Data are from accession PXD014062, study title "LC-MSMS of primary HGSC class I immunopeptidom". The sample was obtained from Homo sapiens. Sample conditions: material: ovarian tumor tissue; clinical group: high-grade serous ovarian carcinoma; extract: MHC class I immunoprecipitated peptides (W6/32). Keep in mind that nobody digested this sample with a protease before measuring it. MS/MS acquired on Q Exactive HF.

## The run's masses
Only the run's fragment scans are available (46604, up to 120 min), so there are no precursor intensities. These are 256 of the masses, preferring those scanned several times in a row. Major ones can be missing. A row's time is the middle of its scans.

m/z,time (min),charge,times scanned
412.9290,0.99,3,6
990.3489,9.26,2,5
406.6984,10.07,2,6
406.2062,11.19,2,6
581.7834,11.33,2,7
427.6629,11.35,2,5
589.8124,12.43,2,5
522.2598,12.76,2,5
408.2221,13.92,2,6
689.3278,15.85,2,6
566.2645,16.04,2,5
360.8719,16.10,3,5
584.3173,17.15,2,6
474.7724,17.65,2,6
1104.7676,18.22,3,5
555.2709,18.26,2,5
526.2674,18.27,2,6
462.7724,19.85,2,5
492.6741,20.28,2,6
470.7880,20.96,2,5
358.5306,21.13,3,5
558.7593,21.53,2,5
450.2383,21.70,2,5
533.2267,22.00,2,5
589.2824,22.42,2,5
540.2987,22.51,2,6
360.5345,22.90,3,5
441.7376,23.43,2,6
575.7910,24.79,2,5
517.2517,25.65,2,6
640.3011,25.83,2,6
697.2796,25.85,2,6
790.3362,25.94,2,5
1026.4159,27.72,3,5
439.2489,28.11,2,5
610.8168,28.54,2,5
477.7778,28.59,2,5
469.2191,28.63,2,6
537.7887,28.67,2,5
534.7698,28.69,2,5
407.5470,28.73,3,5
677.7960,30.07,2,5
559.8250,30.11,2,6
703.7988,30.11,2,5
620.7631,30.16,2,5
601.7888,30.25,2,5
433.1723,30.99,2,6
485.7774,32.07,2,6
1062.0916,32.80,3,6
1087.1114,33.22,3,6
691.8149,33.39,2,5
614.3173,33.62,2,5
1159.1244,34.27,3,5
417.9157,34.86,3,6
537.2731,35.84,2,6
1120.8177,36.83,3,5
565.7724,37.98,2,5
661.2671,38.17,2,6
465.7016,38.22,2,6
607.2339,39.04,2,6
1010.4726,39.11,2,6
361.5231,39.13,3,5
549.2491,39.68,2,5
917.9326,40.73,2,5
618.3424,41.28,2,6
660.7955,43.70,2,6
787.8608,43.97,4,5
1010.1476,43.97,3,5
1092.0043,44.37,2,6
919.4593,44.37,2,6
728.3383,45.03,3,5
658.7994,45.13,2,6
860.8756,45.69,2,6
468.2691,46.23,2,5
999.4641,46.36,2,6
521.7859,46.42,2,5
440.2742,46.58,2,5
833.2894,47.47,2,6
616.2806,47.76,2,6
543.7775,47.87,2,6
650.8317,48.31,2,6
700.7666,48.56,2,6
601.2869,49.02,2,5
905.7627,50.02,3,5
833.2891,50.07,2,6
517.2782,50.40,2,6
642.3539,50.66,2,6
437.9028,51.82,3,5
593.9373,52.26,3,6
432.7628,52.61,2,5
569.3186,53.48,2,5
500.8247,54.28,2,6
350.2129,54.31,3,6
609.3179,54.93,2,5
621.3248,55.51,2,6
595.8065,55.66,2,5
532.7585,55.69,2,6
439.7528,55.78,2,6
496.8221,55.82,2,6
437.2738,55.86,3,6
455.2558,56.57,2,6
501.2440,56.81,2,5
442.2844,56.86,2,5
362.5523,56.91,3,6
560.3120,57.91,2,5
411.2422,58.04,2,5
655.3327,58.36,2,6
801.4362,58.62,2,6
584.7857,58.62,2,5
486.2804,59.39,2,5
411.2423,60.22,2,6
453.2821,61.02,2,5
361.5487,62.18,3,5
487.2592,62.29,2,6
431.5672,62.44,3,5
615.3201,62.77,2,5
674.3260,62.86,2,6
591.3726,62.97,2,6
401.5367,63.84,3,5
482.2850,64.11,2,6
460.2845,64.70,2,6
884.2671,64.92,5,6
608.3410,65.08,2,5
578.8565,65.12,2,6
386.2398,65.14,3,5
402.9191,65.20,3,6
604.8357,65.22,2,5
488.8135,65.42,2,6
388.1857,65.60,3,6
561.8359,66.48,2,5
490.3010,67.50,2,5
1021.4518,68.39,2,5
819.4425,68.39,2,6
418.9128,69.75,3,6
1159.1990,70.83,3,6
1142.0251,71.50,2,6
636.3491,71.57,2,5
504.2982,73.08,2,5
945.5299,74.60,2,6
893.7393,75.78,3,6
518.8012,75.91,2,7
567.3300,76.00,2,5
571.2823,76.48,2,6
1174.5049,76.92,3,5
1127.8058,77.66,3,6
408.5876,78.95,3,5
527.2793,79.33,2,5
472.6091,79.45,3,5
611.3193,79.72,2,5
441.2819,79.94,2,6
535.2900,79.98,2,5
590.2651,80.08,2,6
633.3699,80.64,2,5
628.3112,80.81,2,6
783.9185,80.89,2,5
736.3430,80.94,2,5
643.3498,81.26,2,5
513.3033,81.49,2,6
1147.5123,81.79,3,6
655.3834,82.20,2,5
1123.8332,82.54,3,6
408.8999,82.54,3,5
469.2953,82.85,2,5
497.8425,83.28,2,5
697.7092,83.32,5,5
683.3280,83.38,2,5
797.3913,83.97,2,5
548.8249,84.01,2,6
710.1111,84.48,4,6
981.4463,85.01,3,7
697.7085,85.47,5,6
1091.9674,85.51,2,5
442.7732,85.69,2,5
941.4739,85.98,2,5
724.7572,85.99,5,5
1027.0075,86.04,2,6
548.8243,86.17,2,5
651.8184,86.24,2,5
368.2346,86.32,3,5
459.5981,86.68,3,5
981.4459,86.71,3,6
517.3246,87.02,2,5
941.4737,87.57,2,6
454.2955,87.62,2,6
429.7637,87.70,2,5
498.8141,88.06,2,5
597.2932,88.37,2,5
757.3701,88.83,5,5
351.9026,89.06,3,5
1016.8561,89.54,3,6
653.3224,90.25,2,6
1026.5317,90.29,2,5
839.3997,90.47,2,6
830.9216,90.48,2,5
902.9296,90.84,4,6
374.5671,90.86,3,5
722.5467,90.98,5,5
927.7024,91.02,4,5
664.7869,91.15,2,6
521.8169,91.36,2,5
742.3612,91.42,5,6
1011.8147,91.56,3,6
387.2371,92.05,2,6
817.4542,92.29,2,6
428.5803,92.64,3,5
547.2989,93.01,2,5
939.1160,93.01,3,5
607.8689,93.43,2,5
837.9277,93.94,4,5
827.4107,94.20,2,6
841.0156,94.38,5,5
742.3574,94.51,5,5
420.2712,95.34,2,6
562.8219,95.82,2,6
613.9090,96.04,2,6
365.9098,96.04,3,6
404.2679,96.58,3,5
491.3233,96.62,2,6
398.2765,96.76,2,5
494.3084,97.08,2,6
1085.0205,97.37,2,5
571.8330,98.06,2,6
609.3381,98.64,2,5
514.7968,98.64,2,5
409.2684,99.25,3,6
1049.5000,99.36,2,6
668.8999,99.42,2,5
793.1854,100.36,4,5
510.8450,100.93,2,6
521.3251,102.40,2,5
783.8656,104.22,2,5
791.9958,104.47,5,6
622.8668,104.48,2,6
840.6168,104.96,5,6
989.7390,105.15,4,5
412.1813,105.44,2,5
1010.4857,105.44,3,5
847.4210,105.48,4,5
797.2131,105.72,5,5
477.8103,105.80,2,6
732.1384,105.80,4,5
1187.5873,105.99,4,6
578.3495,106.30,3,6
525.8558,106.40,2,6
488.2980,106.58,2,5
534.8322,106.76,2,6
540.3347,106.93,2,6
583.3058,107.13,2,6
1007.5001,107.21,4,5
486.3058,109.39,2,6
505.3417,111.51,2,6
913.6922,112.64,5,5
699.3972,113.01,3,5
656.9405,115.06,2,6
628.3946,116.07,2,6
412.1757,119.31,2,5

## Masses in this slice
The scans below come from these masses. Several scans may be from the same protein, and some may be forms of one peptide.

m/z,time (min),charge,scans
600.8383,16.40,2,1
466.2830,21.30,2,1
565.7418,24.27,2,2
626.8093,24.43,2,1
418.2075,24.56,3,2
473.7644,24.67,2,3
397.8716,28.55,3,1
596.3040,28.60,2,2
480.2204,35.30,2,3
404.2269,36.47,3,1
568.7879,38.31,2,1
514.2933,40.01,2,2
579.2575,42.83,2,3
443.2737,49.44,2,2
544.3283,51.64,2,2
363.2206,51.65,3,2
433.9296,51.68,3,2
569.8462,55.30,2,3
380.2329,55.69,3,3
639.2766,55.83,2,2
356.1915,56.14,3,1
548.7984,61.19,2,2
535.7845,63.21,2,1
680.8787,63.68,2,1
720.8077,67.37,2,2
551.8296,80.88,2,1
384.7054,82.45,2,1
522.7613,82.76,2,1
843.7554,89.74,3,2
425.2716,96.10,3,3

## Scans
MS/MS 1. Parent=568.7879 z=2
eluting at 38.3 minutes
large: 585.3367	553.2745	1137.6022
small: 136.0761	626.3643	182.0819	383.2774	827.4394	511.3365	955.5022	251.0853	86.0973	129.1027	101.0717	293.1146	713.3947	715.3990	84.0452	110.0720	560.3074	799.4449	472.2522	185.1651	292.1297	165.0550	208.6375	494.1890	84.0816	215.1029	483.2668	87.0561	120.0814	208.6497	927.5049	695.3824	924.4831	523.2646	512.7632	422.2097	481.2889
Best match: RLIQDSNQY (confidence 99%)
Ion assignments:
m/z 136.0761: Imm-Y
m/z 626.3643: b5
m/z 182.0819: y1
m/z 383.2774: b3
m/z 827.4394: b7
m/z 511.3365: b4
m/z 955.5022: b8
m/z 86.0973: Imm-L/I
m/z 101.0717: Imm-Q
m/z 293.1146: y2-17
m/z 713.3947: b6
m/z 84.0452: Imm-Q-17
m/z 799.4449: a7
m/z 292.1297: y2-18
m/z 494.1890: y4-17
m/z 87.0561: Imm-N
m/z 927.5049: a8
m/z 695.3824: b6-18

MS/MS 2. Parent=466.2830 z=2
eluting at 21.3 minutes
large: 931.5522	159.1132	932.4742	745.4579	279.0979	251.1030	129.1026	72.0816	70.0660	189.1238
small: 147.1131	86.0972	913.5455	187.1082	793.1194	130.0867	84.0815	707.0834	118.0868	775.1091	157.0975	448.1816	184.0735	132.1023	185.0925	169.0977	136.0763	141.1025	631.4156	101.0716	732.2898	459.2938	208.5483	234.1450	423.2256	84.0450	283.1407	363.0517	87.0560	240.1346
Best match: SVNGKVLSK (confidence 85%)
Ion assignments:
m/z 159.1132: a2
m/z 745.4579: y7
m/z 129.1026: y1-18
m/z 72.0816: Imm-V
m/z 147.1131: y1
m/z 86.0972: Imm-L/I
m/z 187.1082: b2
m/z 130.0867: y1-17
m/z 84.0815: Imm-K-17
m/z 169.0977: b2-18
m/z 631.4156: y6
m/z 234.1450: y2
m/z 283.1407: b3-18
m/z 87.0560: Imm-N

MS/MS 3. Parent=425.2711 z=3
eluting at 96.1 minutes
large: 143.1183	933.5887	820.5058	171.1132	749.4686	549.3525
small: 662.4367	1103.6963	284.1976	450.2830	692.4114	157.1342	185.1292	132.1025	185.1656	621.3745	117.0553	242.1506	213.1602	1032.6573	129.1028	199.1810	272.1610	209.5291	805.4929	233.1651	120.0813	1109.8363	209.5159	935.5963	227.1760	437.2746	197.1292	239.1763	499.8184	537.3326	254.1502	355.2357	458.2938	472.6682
Best match: AVAVLASLVFRK (confidence 99%)
Ion assignments:
m/z 143.1183: a2
m/z 933.5887: y8
m/z 820.5058: y7
m/z 171.1132: b2
m/z 749.4686: y6
m/z 549.3525: y4
m/z 662.4367: y5
m/z 1103.6963: y10
m/z 284.1976: internal-AVL
m/z 450.2830: y3
m/z 157.1342: internal-LA-28
m/z 185.1292: internal-LA
m/z 185.1656: internal-VL-28
m/z 242.1506: b3
m/z 213.1602: internal-VL
m/z 1032.6573: y9
m/z 129.1028: y1-18
m/z 272.1610: internal-LAS
m/z 120.0813: Imm-F
m/z 254.1502: internal-LAS-18
m/z 355.2357: internal-AVLA
m/z 458.2938: y8-18^2

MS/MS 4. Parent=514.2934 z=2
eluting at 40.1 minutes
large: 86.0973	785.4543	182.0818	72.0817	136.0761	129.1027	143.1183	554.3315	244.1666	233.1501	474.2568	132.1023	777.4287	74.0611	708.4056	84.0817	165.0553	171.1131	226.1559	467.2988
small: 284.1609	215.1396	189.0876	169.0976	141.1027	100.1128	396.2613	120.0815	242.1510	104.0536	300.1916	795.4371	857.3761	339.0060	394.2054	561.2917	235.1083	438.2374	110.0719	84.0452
Best match: APKVASPGSTI (confidence 99%)
Ion assignments:
m/z 86.0973: Imm-L/I
m/z 72.0817: Imm-V
m/z 143.1183: internal-VA-28
m/z 554.3315: b6
m/z 233.1501: y2
m/z 474.2568: y5
m/z 132.1023: y1
m/z 777.4287: b9-18
m/z 74.0611: Imm-T
m/z 708.4056: b8
m/z 84.0817: Imm-K-17
m/z 171.1131: internal-VA
m/z 226.1559: internal-PK
m/z 467.2988: b5
m/z 215.1396: y2-18
m/z 189.0876: internal-ST
m/z 169.0976: b2
m/z 141.1027: a2
m/z 396.2613: b4
m/z 795.4371: b9
m/z 561.2917: y6

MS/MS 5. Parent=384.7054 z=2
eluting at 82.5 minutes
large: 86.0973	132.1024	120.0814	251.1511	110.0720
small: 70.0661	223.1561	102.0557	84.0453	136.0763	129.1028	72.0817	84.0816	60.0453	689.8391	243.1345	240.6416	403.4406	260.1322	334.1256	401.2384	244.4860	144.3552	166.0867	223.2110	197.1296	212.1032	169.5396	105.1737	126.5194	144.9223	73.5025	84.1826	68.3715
Best match: no confident match

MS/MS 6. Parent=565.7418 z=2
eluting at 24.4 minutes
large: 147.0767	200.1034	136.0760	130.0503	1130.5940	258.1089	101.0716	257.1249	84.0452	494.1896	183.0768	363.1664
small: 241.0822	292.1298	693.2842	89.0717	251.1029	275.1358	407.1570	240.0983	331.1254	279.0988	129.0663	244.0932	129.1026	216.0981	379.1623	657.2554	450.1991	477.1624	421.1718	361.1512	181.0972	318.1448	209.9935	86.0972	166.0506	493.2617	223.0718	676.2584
Best match: AQYSQDYQQ (confidence 99%)
Ion assignments:
m/z 147.0767: y1
m/z 200.1034: b2
m/z 136.0760: Imm-Y
m/z 130.0503: y1-17
m/z 258.1089: y2-17
m/z 101.0716: Imm-Q
m/z 257.1249: y2-18
m/z 84.0452: Imm-Q-17
m/z 494.1896: internal-YSQD
m/z 183.0768: b2-17
m/z 363.1664: b3
m/z 292.1298: internal-QY
m/z 693.2842: b6
m/z 251.1029: internal-YS
m/z 275.1358: y2
m/z 407.1570: internal-QDY
m/z 331.1254: internal-SQD
m/z 279.0988: internal-DY
m/z 129.0663: y1-18
m/z 244.0932: internal-QD
m/z 216.0981: internal-SQ
m/z 379.1623: internal-QYS
m/z 450.1991: b4
m/z 421.1718: y3-17
m/z 361.1512: internal-QYS-18
m/z 676.2584: b6-17

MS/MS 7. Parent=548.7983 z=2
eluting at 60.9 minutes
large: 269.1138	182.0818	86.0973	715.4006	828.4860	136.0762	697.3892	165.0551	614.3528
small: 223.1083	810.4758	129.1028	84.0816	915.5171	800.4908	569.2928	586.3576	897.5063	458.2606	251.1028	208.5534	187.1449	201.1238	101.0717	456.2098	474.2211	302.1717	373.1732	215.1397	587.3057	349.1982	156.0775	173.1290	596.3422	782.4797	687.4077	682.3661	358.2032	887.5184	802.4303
Best match: KLSEGVTISY (confidence 99%)
Ion assignments:
m/z 269.1138: y2
m/z 182.0818: y1
m/z 86.0973: Imm-L/I
m/z 715.4006: b7
m/z 828.4860: b8
m/z 136.0762: Imm-Y
m/z 697.3892: b7-18
m/z 614.3528: b6
m/z 810.4758: b8-18
m/z 84.0816: Imm-K-17
m/z 915.5171: b9
m/z 800.4908: a8
m/z 586.3576: a6
m/z 897.5063: b9-18
m/z 458.2606: b4
m/z 251.1028: y2-18
m/z 187.1449: internal-TI-28
m/z 201.1238: internal-LS
m/z 302.1717: internal-TIS
m/z 373.1732: internal-SEGV
m/z 215.1397: internal-TI
m/z 349.1982: b7-18^2
m/z 173.1290: internal-LS-28
m/z 596.3422: b6-18
m/z 687.4077: a7
m/z 358.2032: b7^2
m/z 887.5184: a9

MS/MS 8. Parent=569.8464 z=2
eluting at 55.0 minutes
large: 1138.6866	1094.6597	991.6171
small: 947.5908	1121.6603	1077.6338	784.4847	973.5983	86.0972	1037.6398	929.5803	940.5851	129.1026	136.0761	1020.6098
Best match: TPRHIIVRF (confidence 90%)
Ion assignments:
m/z 1138.6866: prec
m/z 784.4847: y6
m/z 973.5983: b8
m/z 86.0972: Imm-L/I
m/z 1037.6398: y8
m/z 940.5851: y7
m/z 1020.6098: y8-17

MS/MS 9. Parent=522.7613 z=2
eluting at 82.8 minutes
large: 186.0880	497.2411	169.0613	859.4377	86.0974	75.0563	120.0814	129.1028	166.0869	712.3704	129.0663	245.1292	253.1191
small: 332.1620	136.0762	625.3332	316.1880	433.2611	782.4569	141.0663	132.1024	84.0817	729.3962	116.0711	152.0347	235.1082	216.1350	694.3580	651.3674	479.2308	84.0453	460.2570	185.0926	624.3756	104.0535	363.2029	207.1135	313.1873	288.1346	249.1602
Best match: GQFSKPFSF (confidence 99%)
Ion assignments:
m/z 186.0880: b2
m/z 497.2411: y4
m/z 169.0613: b2-17
m/z 859.4377: y7
m/z 120.0814: Imm-F
m/z 166.0869: y1
m/z 712.3704: y6
m/z 245.1292: internal-PF
m/z 253.1191: y2
m/z 332.1620: internal-PFS
m/z 625.3332: y5
m/z 84.0817: Imm-K-17
m/z 235.1082: y2-18
m/z 216.1350: internal-SK
m/z 694.3580: y6-18
m/z 479.2308: y4-18
m/z 84.0453: Imm-Q-17
m/z 460.2570: internal-FSKP
m/z 363.2029: internal-FSK
m/z 313.1873: internal-SKP

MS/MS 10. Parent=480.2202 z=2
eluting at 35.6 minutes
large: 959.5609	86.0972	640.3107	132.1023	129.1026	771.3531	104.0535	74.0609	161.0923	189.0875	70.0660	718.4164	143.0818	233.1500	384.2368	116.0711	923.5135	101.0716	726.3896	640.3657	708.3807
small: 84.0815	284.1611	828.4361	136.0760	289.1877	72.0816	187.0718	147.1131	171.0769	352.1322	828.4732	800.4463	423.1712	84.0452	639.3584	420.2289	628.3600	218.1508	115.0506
Best match: STMGYMAAK (confidence 99%)
Ion assignments:
m/z 640.3107: y6
m/z 129.1026: y1-18
m/z 771.3531: y7
m/z 104.0535: Imm-M
m/z 74.0609: Imm-T
m/z 161.0923: a2
m/z 189.0875: b2
m/z 84.0815: Imm-K-17
m/z 136.0760: Imm-Y
m/z 289.1877: y3
m/z 147.1131: y1
m/z 171.0769: b2-18
m/z 352.1322: internal-MGY
m/z 423.1712: internal-GYMA
m/z 420.2289: y4
m/z 218.1508: y2

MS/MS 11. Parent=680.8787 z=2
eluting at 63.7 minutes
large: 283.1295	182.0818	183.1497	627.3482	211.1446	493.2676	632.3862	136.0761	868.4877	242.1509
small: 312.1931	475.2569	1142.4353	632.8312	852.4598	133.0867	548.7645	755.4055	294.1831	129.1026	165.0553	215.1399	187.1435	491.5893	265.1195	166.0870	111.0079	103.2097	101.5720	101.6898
Best match: IQKQEQIPLTY (confidence 99%)
Ion assignments:
m/z 283.1295: y2
m/z 182.0818: y1
m/z 183.1497: internal-IP-28
m/z 627.3482: b5
m/z 211.1446: internal-IP
m/z 493.2676: y4
m/z 136.0761: Imm-Y
m/z 868.4877: b7
m/z 242.1509: b2
m/z 312.1931: internal-PLT
m/z 475.2569: y4-18
m/z 755.4055: b6
m/z 294.1831: internal-PLT-18
m/z 215.1399: internal-LT
m/z 187.1435: internal-LT-28
m/z 265.1195: y2-18

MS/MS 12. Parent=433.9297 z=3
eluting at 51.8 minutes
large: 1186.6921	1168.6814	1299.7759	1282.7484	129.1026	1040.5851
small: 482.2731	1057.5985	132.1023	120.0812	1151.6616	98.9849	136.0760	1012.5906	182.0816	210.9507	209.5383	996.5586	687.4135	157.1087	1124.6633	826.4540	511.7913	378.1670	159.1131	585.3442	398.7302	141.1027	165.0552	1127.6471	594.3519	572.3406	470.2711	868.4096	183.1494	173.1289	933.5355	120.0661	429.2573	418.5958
Best match: RPIDTSRLTKI (confidence 99%)
Ion assignments:
m/z 1168.6814: b10
m/z 1299.7759: prec
m/z 1040.5851: b9
m/z 482.2731: b4
m/z 132.1023: y1
m/z 1151.6616: b10-17
m/z 1012.5906: a9
m/z 826.4540: b7
m/z 511.7913: b9-18^2
m/z 572.3406: y10^2
m/z 470.2711: b8^2
m/z 933.5355: y8

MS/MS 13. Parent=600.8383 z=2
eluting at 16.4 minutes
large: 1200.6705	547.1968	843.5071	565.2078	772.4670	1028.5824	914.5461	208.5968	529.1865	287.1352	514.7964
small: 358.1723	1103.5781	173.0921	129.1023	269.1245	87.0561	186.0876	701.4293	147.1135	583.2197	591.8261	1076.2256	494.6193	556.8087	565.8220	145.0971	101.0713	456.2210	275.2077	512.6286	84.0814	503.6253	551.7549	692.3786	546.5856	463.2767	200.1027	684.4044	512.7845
Best match: ATNAAAQNAIKK (confidence 99%)
Ion assignments:
m/z 1200.6705: prec
m/z 843.5071: y8
m/z 772.4670: y7
m/z 1028.5824: y10
m/z 914.5461: y9
m/z 287.1352: b3
m/z 514.7964: y10^2
m/z 358.1723: b4
m/z 173.0921: b2
m/z 129.1023: y1-18
m/z 269.1245: b3-18
m/z 87.0561: Imm-N
m/z 186.0876: internal-NA
m/z 701.4293: y6
m/z 147.1135: y1
m/z 556.8087: y11-17^2
m/z 145.0971: a2
m/z 101.0713: Imm-Q
m/z 275.2077: y2
m/z 84.0814: Imm-K-17
m/z 200.1027: internal-AQ
m/z 684.4044: y6-17

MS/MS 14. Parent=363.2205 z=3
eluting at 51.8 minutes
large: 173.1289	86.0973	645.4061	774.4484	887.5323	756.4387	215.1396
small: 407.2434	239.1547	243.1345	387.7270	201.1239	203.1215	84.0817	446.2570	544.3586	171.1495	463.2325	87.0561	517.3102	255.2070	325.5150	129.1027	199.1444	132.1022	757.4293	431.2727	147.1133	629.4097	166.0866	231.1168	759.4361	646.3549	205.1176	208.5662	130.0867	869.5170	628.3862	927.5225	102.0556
Best match: SIIETLRQK (confidence 99%)
Ion assignments:
m/z 173.1289: a2
m/z 86.0973: Imm-L/I
m/z 645.4061: y5
m/z 774.4484: y6
m/z 887.5323: y7
m/z 756.4387: y6-18
m/z 215.1396: internal-TL
m/z 407.2434: b7^2
m/z 243.1345: internal-IE
m/z 387.7270: y6^2
m/z 201.1239: b2
m/z 84.0817: Imm-K-17
m/z 544.3586: y4
m/z 129.1027: y1-18
m/z 757.4293: y6-17
m/z 431.2727: y3
m/z 147.1133: y1
m/z 130.0867: y1-17
m/z 869.5170: y7-18
m/z 102.0556: Imm-E

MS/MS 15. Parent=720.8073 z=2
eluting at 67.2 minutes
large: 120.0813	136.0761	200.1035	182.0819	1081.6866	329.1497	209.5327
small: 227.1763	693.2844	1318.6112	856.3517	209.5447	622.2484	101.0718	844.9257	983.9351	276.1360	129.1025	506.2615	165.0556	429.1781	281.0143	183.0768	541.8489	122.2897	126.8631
Best match: AQYSQDYQQFY (confidence 99%)
Ion assignments:
m/z 120.0813: Imm-F
m/z 136.0761: Imm-Y
m/z 200.1035: b2
m/z 182.0819: y1
m/z 329.1497: y2
m/z 693.2844: b6
m/z 856.3517: b7
m/z 101.0718: Imm-Q
m/z 276.1360: internal-QF
m/z 183.0768: b2-17

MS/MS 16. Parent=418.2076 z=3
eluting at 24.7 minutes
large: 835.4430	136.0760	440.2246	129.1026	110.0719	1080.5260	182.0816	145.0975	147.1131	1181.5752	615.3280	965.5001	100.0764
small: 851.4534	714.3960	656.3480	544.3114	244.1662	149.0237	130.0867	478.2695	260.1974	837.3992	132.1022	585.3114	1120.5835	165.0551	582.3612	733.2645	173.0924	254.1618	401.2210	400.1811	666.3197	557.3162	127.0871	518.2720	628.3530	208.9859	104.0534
Best match: ATDNHVHSMLK (confidence 99%)
Ion assignments:
m/z 129.1026: y1-18
m/z 110.0719: Imm-H
m/z 1080.5260: y9
m/z 145.0975: a2
m/z 147.1131: y1
m/z 1181.5752: y10
m/z 615.3280: y5
m/z 965.5001: y8
m/z 851.4534: y7
m/z 714.3960: y6
m/z 130.0867: y1-17
m/z 478.2695: y4
m/z 260.1974: y2
m/z 173.0924: b2
m/z 104.0534: Imm-M

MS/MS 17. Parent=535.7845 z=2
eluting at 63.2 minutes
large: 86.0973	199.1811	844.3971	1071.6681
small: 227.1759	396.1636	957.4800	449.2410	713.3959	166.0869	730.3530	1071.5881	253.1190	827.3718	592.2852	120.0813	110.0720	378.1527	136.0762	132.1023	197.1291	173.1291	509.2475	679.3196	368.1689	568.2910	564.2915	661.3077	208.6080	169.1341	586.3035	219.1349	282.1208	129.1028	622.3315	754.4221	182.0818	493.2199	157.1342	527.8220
Best match: ILNGSHPVSF (confidence 99%)
Ion assignments:
m/z 86.0973: Imm-L/I
m/z 199.1811: a2
m/z 844.3971: y8
m/z 227.1759: b2
m/z 396.1636: internal-NGSH
m/z 957.4800: y9
m/z 449.2410: y4
m/z 166.0869: y1
m/z 730.3530: y7
m/z 253.1190: y2
m/z 827.3718: y8-17
m/z 120.0813: Imm-F
m/z 110.0720: Imm-H
m/z 197.1291: internal-PV
m/z 568.2910: y5-18
m/z 169.1341: internal-PV-28
m/z 586.3035: y5
m/z 282.1208: internal-GSH
m/z 622.3315: b6

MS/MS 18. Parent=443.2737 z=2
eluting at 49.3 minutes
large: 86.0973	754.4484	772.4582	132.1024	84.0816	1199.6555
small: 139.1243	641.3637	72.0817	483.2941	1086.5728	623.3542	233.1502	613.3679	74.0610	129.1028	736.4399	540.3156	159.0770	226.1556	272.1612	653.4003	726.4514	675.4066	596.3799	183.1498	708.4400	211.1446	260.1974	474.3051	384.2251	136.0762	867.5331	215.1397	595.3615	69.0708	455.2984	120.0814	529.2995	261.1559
Best match: IPKSAVGTL (confidence 99%)
Ion assignments:
m/z 86.0973: Imm-L/I
m/z 754.4484: b8
m/z 772.4582: y8
m/z 132.1024: y1
m/z 84.0816: Imm-K-17
m/z 72.0817: Imm-V
m/z 483.2941: internal-PKSAV
m/z 233.1502: y2
m/z 74.0610: Imm-T
m/z 736.4399: b8-18
m/z 540.3156: internal-PKSAVG
m/z 159.0770: internal-SA
m/z 226.1556: internal-PK
m/z 272.1612: y3-18
m/z 653.4003: b7
m/z 726.4514: a8
m/z 675.4066: y7
m/z 596.3799: b6
m/z 183.1498: a2
m/z 211.1446: b2
m/z 384.2251: internal-PKSA
m/z 215.1397: y2-18
m/z 529.2995: y6-18

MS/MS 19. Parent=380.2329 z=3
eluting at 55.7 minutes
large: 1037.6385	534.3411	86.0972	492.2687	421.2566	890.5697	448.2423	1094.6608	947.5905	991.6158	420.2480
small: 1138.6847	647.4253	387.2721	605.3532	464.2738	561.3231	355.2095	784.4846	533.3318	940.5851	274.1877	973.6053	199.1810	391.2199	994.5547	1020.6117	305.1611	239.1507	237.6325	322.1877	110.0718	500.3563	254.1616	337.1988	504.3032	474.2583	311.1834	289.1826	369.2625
The same neutral mass as scan 8, at another charge. Shared peaks include scan 8's b8, y6, y7 and y8.
Best match: TPRHIIVRF (confidence 99%)
Ion assignments:
m/z 1037.6385: y8
m/z 534.3411: y4
m/z 86.0972: Imm-L/I
m/z 492.2687: b4
m/z 421.2566: y3
m/z 1138.6847: prec
m/z 647.4253: y5
m/z 605.3532: b5
m/z 464.2738: a4
m/z 355.2095: b3
m/z 784.4846: y6
m/z 940.5851: y7
m/z 973.6053: b8
m/z 391.2199: internal-PRH
m/z 1020.6117: y8-17
m/z 305.1611: y2-17
m/z 237.6325: b4-18^2
m/z 322.1877: y2
m/z 110.0718: Imm-H
m/z 254.1616: internal-PR
m/z 337.1988: b3-18
m/z 504.3032: internal-PRHI
m/z 474.2583: b4-18
m/z 369.2625: internal-IVR

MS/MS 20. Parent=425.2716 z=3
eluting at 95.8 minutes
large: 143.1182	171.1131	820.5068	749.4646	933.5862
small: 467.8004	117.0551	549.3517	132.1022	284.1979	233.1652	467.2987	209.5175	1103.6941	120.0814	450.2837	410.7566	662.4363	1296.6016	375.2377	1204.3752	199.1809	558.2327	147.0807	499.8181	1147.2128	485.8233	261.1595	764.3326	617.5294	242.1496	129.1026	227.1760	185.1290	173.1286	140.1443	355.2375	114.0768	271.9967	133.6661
The same precursor as scan 3 and at about the same time. Shared peaks include that scan's b3, y3, y4, y5, y6, y7, y8 and y10.
Best match: AVAVLASLVFRK (confidence 99%)
Ion assignments:
m/z 143.1182: a2
m/z 171.1131: b2
m/z 820.5068: y7
m/z 749.4646: y6
m/z 933.5862: y8
m/z 549.3517: y4
m/z 284.1979: internal-AVL
m/z 467.2987: y8^2
m/z 1103.6941: y10
m/z 120.0814: Imm-F
m/z 450.2837: y3
m/z 410.7566: y7^2
m/z 662.4363: y5
m/z 375.2377: y6^2
m/z 242.1496: b3
m/z 129.1026: y1-18
m/z 185.1290: internal-LA
m/z 355.2375: internal-AVLA

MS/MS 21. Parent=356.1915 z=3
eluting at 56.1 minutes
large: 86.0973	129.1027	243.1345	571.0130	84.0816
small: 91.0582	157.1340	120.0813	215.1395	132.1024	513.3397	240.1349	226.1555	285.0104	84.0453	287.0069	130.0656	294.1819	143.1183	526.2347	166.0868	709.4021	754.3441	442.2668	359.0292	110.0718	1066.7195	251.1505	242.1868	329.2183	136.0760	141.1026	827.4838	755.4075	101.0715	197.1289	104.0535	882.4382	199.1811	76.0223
Best match: ALKEVCEKF (confidence 99%)
Ion assignments:
m/z 86.0973: Imm-L/I
m/z 84.0816: Imm-K-17
m/z 157.1340: a2
m/z 120.0813: Imm-F
m/z 84.0453: Imm-E-18
m/z 294.1819: y2
m/z 526.2347: y4
m/z 166.0868: y1
m/z 754.3441: y6
m/z 442.2668: b4
m/z 882.4382: y7

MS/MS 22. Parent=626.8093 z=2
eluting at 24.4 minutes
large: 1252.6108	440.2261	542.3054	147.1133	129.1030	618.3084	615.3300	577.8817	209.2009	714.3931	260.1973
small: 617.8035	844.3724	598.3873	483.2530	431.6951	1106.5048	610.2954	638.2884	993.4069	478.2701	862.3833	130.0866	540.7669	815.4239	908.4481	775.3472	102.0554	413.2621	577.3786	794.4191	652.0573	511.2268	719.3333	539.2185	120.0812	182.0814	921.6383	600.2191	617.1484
Same neutral mass as scan 16, at another charge and at about the same time. Recurring here: that scan's y1, y2, y4, y5 and y6.
Best match: ATDNHVHSMLK (confidence 99%)
Ion assignments:
m/z 1252.6108: prec
m/z 147.1133: y1
m/z 129.1030: y1-18
m/z 615.3300: y5
m/z 714.3931: y6
m/z 260.1973: y2
m/z 617.8035: prec-18^2
m/z 844.3724: b8-18
m/z 483.2530: y8^2
m/z 431.6951: b8^2
m/z 1106.5048: b10
m/z 610.2954: a6
m/z 638.2884: b6
m/z 478.2701: y4
m/z 862.3833: b8
m/z 130.0866: y1-17
m/z 540.7669: y9^2
m/z 775.3472: b7
m/z 511.2268: a5
m/z 539.2185: b5

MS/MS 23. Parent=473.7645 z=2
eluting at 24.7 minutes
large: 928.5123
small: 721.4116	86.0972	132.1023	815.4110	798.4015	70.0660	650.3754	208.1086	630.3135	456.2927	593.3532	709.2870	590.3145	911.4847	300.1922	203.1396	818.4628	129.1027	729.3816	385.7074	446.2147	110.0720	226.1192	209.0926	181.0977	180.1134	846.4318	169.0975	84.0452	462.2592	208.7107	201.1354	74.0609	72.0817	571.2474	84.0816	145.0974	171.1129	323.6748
Best match: QPAGHRPAL (confidence 99%)
Ion assignments:
m/z 721.4116: y7
m/z 86.0972: Imm-L/I
m/z 132.1023: y1
m/z 798.4015: b8-17
m/z 70.0660: Imm-P
m/z 650.3754: y6
m/z 208.1086: b2-18
m/z 630.3135: b6-17
m/z 456.2927: y4
m/z 593.3532: y5
m/z 300.1922: y3
m/z 203.1396: y2
m/z 818.4628: y8
m/z 110.0720: Imm-H
m/z 226.1192: b2
m/z 209.0926: b2-17
m/z 169.0975: internal-PA
m/z 84.0452: Imm-Q-17
m/z 462.2592: internal-HRPA

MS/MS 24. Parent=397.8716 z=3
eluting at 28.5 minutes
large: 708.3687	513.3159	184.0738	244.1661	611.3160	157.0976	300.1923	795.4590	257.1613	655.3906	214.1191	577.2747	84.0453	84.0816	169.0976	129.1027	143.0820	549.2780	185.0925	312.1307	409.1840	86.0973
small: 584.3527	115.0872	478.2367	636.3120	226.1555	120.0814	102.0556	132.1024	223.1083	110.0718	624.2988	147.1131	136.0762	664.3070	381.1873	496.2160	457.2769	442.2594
Best match: KSFDEQNVPK (confidence 90%)
Ion assignments:
m/z 244.1661: y2
m/z 84.0453: Imm-E-18
m/z 84.0816: Imm-K-17
m/z 129.1027: y1-18
m/z 478.2367: b4
m/z 226.1555: y2-18
m/z 120.0814: Imm-F
m/z 102.0556: Imm-E
m/z 147.1131: y1
m/z 457.2769: y4

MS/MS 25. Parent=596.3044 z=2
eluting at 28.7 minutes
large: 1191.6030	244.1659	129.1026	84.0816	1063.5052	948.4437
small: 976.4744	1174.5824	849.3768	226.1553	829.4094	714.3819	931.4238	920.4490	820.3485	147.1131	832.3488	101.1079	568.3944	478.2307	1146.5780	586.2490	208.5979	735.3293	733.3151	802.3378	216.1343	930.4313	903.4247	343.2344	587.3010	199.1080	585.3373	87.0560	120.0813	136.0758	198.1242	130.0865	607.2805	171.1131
The same neutral mass as scan 24, in a different charge state and at about the same time. Recurring here: scan 24's b4, y1 and y2.
Best match: KSFDEQNVPK (confidence 99%)
Ion assignments:
m/z 1191.6030: prec
m/z 244.1659: y2
m/z 129.1026: y1-18
m/z 84.0816: Imm-K-17
m/z 1063.5052: y9
m/z 948.4437: b8
m/z 976.4744: y8
m/z 849.3768: b7
m/z 226.1553: y2-18
m/z 829.4094: y7
m/z 714.3819: y6
m/z 931.4238: b8-17
m/z 920.4490: a8
m/z 147.1131: y1
m/z 832.3488: b7-17
m/z 101.1079: a1
m/z 478.2307: b4
m/z 735.3293: b6
m/z 216.1343: b2
m/z 930.4313: b8-18
m/z 343.2344: y3
m/z 587.3010: prec-18^2
m/z 199.1080: b2-17
m/z 585.3373: y5
m/z 87.0560: Imm-N
m/z 120.0813: Imm-F
m/z 198.1242: b2-18
m/z 130.0865: y1-17

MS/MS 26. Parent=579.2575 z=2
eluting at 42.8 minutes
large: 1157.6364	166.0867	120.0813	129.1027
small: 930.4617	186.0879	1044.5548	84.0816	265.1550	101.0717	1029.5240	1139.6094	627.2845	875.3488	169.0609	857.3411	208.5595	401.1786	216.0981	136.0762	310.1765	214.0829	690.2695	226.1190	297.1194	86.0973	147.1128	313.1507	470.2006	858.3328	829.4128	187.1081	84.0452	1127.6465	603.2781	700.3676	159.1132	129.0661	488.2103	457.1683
Best match: GQQSSSSSGSVF (confidence 90%)
Ion assignments:
m/z 166.0867: y1
m/z 120.0813: Imm-F
m/z 186.0879: b2
m/z 265.1550: y2
m/z 101.0717: Imm-Q
m/z 875.3488: b10-18
m/z 169.0609: b2-17
m/z 401.1786: b4
m/z 297.1194: b3-17
m/z 470.2006: b5-18
m/z 84.0452: Imm-Q-17
m/z 488.2103: b5
Probably co-isolated: KVTEGSFVYK/2 at m/z 579.31, with y1 147.1128, y2 310.1765, y6 700.3676, y7 829.4128, y8 930.4617, y9 1029.5240

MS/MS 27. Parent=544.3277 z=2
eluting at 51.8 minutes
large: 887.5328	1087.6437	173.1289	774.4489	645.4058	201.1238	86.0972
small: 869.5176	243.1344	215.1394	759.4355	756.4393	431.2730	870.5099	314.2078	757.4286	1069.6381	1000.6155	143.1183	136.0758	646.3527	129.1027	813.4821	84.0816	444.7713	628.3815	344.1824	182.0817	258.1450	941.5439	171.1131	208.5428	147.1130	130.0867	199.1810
Same neutral mass as scan 14, in a different charge state and at about the same time. Recurring here: that scan's b2, y1, y3, y5, y6 and y7.
Best match: SIIETLRQK (confidence 99%)
Ion assignments:
m/z 887.5328: y7
m/z 1087.6437: prec
m/z 173.1289: a2
m/z 774.4489: y6
m/z 645.4058: y5
m/z 201.1238: b2
m/z 86.0972: Imm-L/I
m/z 869.5176: y7-18
m/z 243.1344: internal-IE
m/z 215.1394: internal-TL
m/z 756.4393: y6-18
m/z 431.2730: y3
m/z 870.5099: y7-17
m/z 314.2078: b3
m/z 757.4286: y6-17
m/z 1000.6155: y8
m/z 129.1027: y1-18
m/z 813.4821: b7
m/z 84.0816: Imm-K-17
m/z 628.3815: y5-17
m/z 344.1824: internal-IET
m/z 258.1450: y2-17
m/z 941.5439: b8
m/z 147.1130: y1
m/z 130.0867: y1-17

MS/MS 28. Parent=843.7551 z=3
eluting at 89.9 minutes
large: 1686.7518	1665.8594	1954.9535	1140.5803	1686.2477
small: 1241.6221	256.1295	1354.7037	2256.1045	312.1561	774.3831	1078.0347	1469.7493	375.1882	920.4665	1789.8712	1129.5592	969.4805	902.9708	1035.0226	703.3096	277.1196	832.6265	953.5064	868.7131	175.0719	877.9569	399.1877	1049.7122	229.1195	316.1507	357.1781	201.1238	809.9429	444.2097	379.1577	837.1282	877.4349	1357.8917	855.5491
Best match: SSVTSLDSSPVDLTPRPGSHTIEF (confidence 90%)
Ion assignments:
m/z 1665.8594: y15
m/z 1954.9535: y18
m/z 1140.5803: y10
m/z 1241.6221: y11
m/z 256.1295: b3-18
m/z 1354.7037: y12
m/z 2256.1045: y21
m/z 312.1561: internal-PVD
m/z 1078.0347: y20^2
m/z 1469.7493: y13
m/z 375.1882: b4
m/z 920.4665: y17^2
m/z 969.4805: y18-17^2
m/z 277.1196: y2-18
m/z 175.0719: b2
m/z 399.1877: internal-SPVD
m/z 229.1195: internal-LD
m/z 316.1507: internal-SLD
m/z 357.1781: b4-18
m/z 201.1238: internal-VT
m/z 444.2097: y8^2

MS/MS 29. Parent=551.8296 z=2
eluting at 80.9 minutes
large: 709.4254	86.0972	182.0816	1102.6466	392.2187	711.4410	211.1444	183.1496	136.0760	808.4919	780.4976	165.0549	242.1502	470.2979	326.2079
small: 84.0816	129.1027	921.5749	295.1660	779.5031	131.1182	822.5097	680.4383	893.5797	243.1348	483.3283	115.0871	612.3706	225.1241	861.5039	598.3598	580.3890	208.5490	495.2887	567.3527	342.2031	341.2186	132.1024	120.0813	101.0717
Best match: LQKIEVPLY (confidence 99%)
Ion assignments:
m/z 86.0972: Imm-L/I
m/z 182.0816: y1
m/z 1102.6466: prec
m/z 392.2187: y3
m/z 711.4410: b6
m/z 211.1444: internal-PL
m/z 183.1496: internal-PL-28
m/z 136.0760: Imm-Y
m/z 808.4919: b7
m/z 780.4976: a7
m/z 242.1502: b2
m/z 470.2979: internal-KIEV
m/z 84.0816: Imm-K-17
m/z 921.5749: b8
m/z 295.1660: y2
m/z 893.5797: a8
m/z 243.1348: internal-IE
m/z 483.3283: b4
m/z 612.3706: b5
m/z 225.1241: b2-17
m/z 861.5039: y7
m/z 495.2887: y8^2
m/z 342.2031: internal-IEV
m/z 101.0717: Imm-Q

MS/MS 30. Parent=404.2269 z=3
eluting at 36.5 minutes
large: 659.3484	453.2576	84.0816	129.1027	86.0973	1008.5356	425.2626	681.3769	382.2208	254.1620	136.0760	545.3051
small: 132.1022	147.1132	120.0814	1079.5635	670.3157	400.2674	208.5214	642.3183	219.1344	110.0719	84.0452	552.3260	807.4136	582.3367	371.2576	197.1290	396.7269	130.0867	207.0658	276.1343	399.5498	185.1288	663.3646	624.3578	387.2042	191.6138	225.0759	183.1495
Best match: RPQAVNARDAL (confidence 99%)
Ion assignments:
m/z 659.3484: y6
m/z 453.2576: b4
m/z 86.0973: Imm-L/I
m/z 1008.5356: b9
m/z 425.2626: a4
m/z 382.2208: b3
m/z 254.1620: b2
m/z 545.3051: y5
m/z 132.1022: y1
m/z 1079.5635: b10
m/z 642.3183: y6-17
m/z 84.0452: Imm-Q-17
m/z 552.3260: b5
m/z 185.1288: y2-18
m/z 191.6138: b3^2

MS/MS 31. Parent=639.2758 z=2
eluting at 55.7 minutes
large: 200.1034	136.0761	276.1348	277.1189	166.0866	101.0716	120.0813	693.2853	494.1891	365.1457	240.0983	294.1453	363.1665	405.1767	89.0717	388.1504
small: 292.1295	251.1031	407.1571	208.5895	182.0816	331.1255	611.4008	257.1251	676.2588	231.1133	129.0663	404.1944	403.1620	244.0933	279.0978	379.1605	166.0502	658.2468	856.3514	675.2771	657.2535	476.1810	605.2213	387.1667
Against scan 6, this peptide measures about 147.07 Da heavier. Recurring here: that scan's b2, b3 and b6. Moved by the same mass: scan 6's y1 to 294.1453 (y2 here).
Best match: AQYSQDYQQF (confidence 99%)
Ion assignments:
m/z 200.1034: b2
m/z 136.0761: Imm-Y
m/z 276.1348: y2-18
m/z 277.1189: y2-17
m/z 166.0866: y1
m/z 101.0716: Imm-Q
m/z 120.0813: Imm-F
m/z 693.2853: b6
m/z 494.1891: internal-YSQD
m/z 294.1453: y2
m/z 363.1665: b3
m/z 405.1767: y3-17
m/z 292.1295: internal-QY
m/z 251.1031: internal-YS
m/z 407.1571: internal-QDY
m/z 331.1255: internal-SQD
m/z 257.1251: internal-QQ
m/z 676.2588: b6-17
m/z 404.1944: y3-18
m/z 244.0933: internal-QD
m/z 279.0978: internal-DY
m/z 379.1605: internal-QYS
m/z 856.3514: b7
m/z 675.2771: b6-18

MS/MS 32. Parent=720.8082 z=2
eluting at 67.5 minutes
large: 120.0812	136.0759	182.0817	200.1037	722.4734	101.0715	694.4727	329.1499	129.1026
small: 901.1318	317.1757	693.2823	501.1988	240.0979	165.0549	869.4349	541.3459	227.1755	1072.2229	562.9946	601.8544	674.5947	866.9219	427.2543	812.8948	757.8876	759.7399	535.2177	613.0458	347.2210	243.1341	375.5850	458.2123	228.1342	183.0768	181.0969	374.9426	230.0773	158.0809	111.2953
Same precursor as scan 15 and at about the same time. Shared peaks include that scan's b2, b6, y1 and y2.
Best match: AQYSQDYQQFY (confidence 90%)
Ion assignments:
m/z 120.0812: Imm-F
m/z 136.0759: Imm-Y
m/z 182.0817: y1
m/z 200.1037: b2
m/z 101.0715: Imm-Q
m/z 329.1499: y2
m/z 693.2823: b6
m/z 535.2177: internal-QDYQ
m/z 183.0768: b2-17

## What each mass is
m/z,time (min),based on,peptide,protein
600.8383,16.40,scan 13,ATNAAAQNAIKK,TLN1 (or a close relative)
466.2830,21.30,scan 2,SVNGKVLSK,NOMO1 (or a close relative)
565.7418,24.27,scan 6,AQYSQDYQQ,RBM5
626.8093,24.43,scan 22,ATDNHVHSMLK,SCARA3
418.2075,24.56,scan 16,ATDNHVHSMLK,SCARA3
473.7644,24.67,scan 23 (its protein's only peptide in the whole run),QPAGHRPAL,PCSK7 (rests on one peptide)
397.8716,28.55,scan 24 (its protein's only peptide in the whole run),KSFDEQNVPK,SVIL (rests on one peptide)
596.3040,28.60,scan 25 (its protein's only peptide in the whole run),KSFDEQNVPK,SVIL (rests on one peptide)
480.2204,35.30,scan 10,STMGYMAAK,HSP90AA1
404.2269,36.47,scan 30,RPQAVNARDAL,MYO5C
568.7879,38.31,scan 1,RLIQDSNQY,MYO5C
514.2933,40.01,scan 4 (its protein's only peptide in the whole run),APKVASPGSTI,CGN (rests on one peptide)
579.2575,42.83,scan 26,GQQSSSSSGSVF,NUP214
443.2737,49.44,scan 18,IPKSAVGTL,ITGB1
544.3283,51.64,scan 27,SIIETLRQK,HSP90AA1
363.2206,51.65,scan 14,SIIETLRQK,HSP90AA1
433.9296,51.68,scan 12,RPIDTSRLTKI,EIF4G1
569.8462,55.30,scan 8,TPRHIIVRF,L1RE1
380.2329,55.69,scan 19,TPRHIIVRF,L1RE1
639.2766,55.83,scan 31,AQYSQDYQQF,RBM5
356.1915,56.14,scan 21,ALKEVCEKF,PRKAA1
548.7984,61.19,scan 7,KLSEGVTISY,ITGB1
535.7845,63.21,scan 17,ILNGSHPVSF,TLN1 (or a close relative)
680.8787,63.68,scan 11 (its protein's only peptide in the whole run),IQKQEQIPLTY,OMA1 (rests on one peptide)
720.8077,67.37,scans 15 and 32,AQYSQDYQQFY,RBM5
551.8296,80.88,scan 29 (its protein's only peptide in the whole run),LQKIEVPLY,HSPH1 (rests on one peptide)
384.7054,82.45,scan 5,unassigned,-
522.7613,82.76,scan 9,GQFSKPFSF,NUP214
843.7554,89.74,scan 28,SSVTSLDSSPVDLTPRPGSHTIEF,PRKAA1
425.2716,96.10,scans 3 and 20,AVAVLASLVFRK,SCARA3

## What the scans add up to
- Scans 1 and 30: 2 peptides of Unconventional myosin-Vc (MYO5C, Q9NQX4). These scans cover residues 391-401 and 723-731 of its 1742 residues.
- Scans 3, 16, 20 and 22: 2 peptides of Scavenger receptor class A member 3 (SCARA3, Q6AZY7). These scans cover residues 68-79 and 366-376 of its 606 residues.
- Scans 6, 15, 31 and 32: 3 peptides of RNA-binding protein 5 (RBM5, P52756). These scans cover residues 372-382 of its 815 residues.
- Scans 7 and 18: 2 peptides of Integrin beta-1 (ITGB1, P05556). These scans cover residues 352-360 and 388-397 of its 798 residues.
- Scans 9 and 26: 2 peptides of Nuclear pore complex protein Nup214 (NUP214, P35658). These scans cover residues 1208-1216 and 1863-1874 of its 2090 residues.
- Scans 10, 14 and 27: 2 peptides of Heat shock protein HSP 90-alpha (HSP90AA1, P07900). These scans cover residues 623-631 and 641-649 of its 732 residues.
- Scans 13 and 17: 2 peptides of Talin-1 (TLN1, Q9Y490). These scans cover residues 223-232 and 900-911 of its 2541 residues. Each could also come from a close relative.
- Scans 21 and 28: 2 peptides of 5'-AMP-activated protein kinase catalytic subunit alpha-1 (PRKAA1, Q13131). These scans cover residues 303-311 and 523-546 of its 559 residues.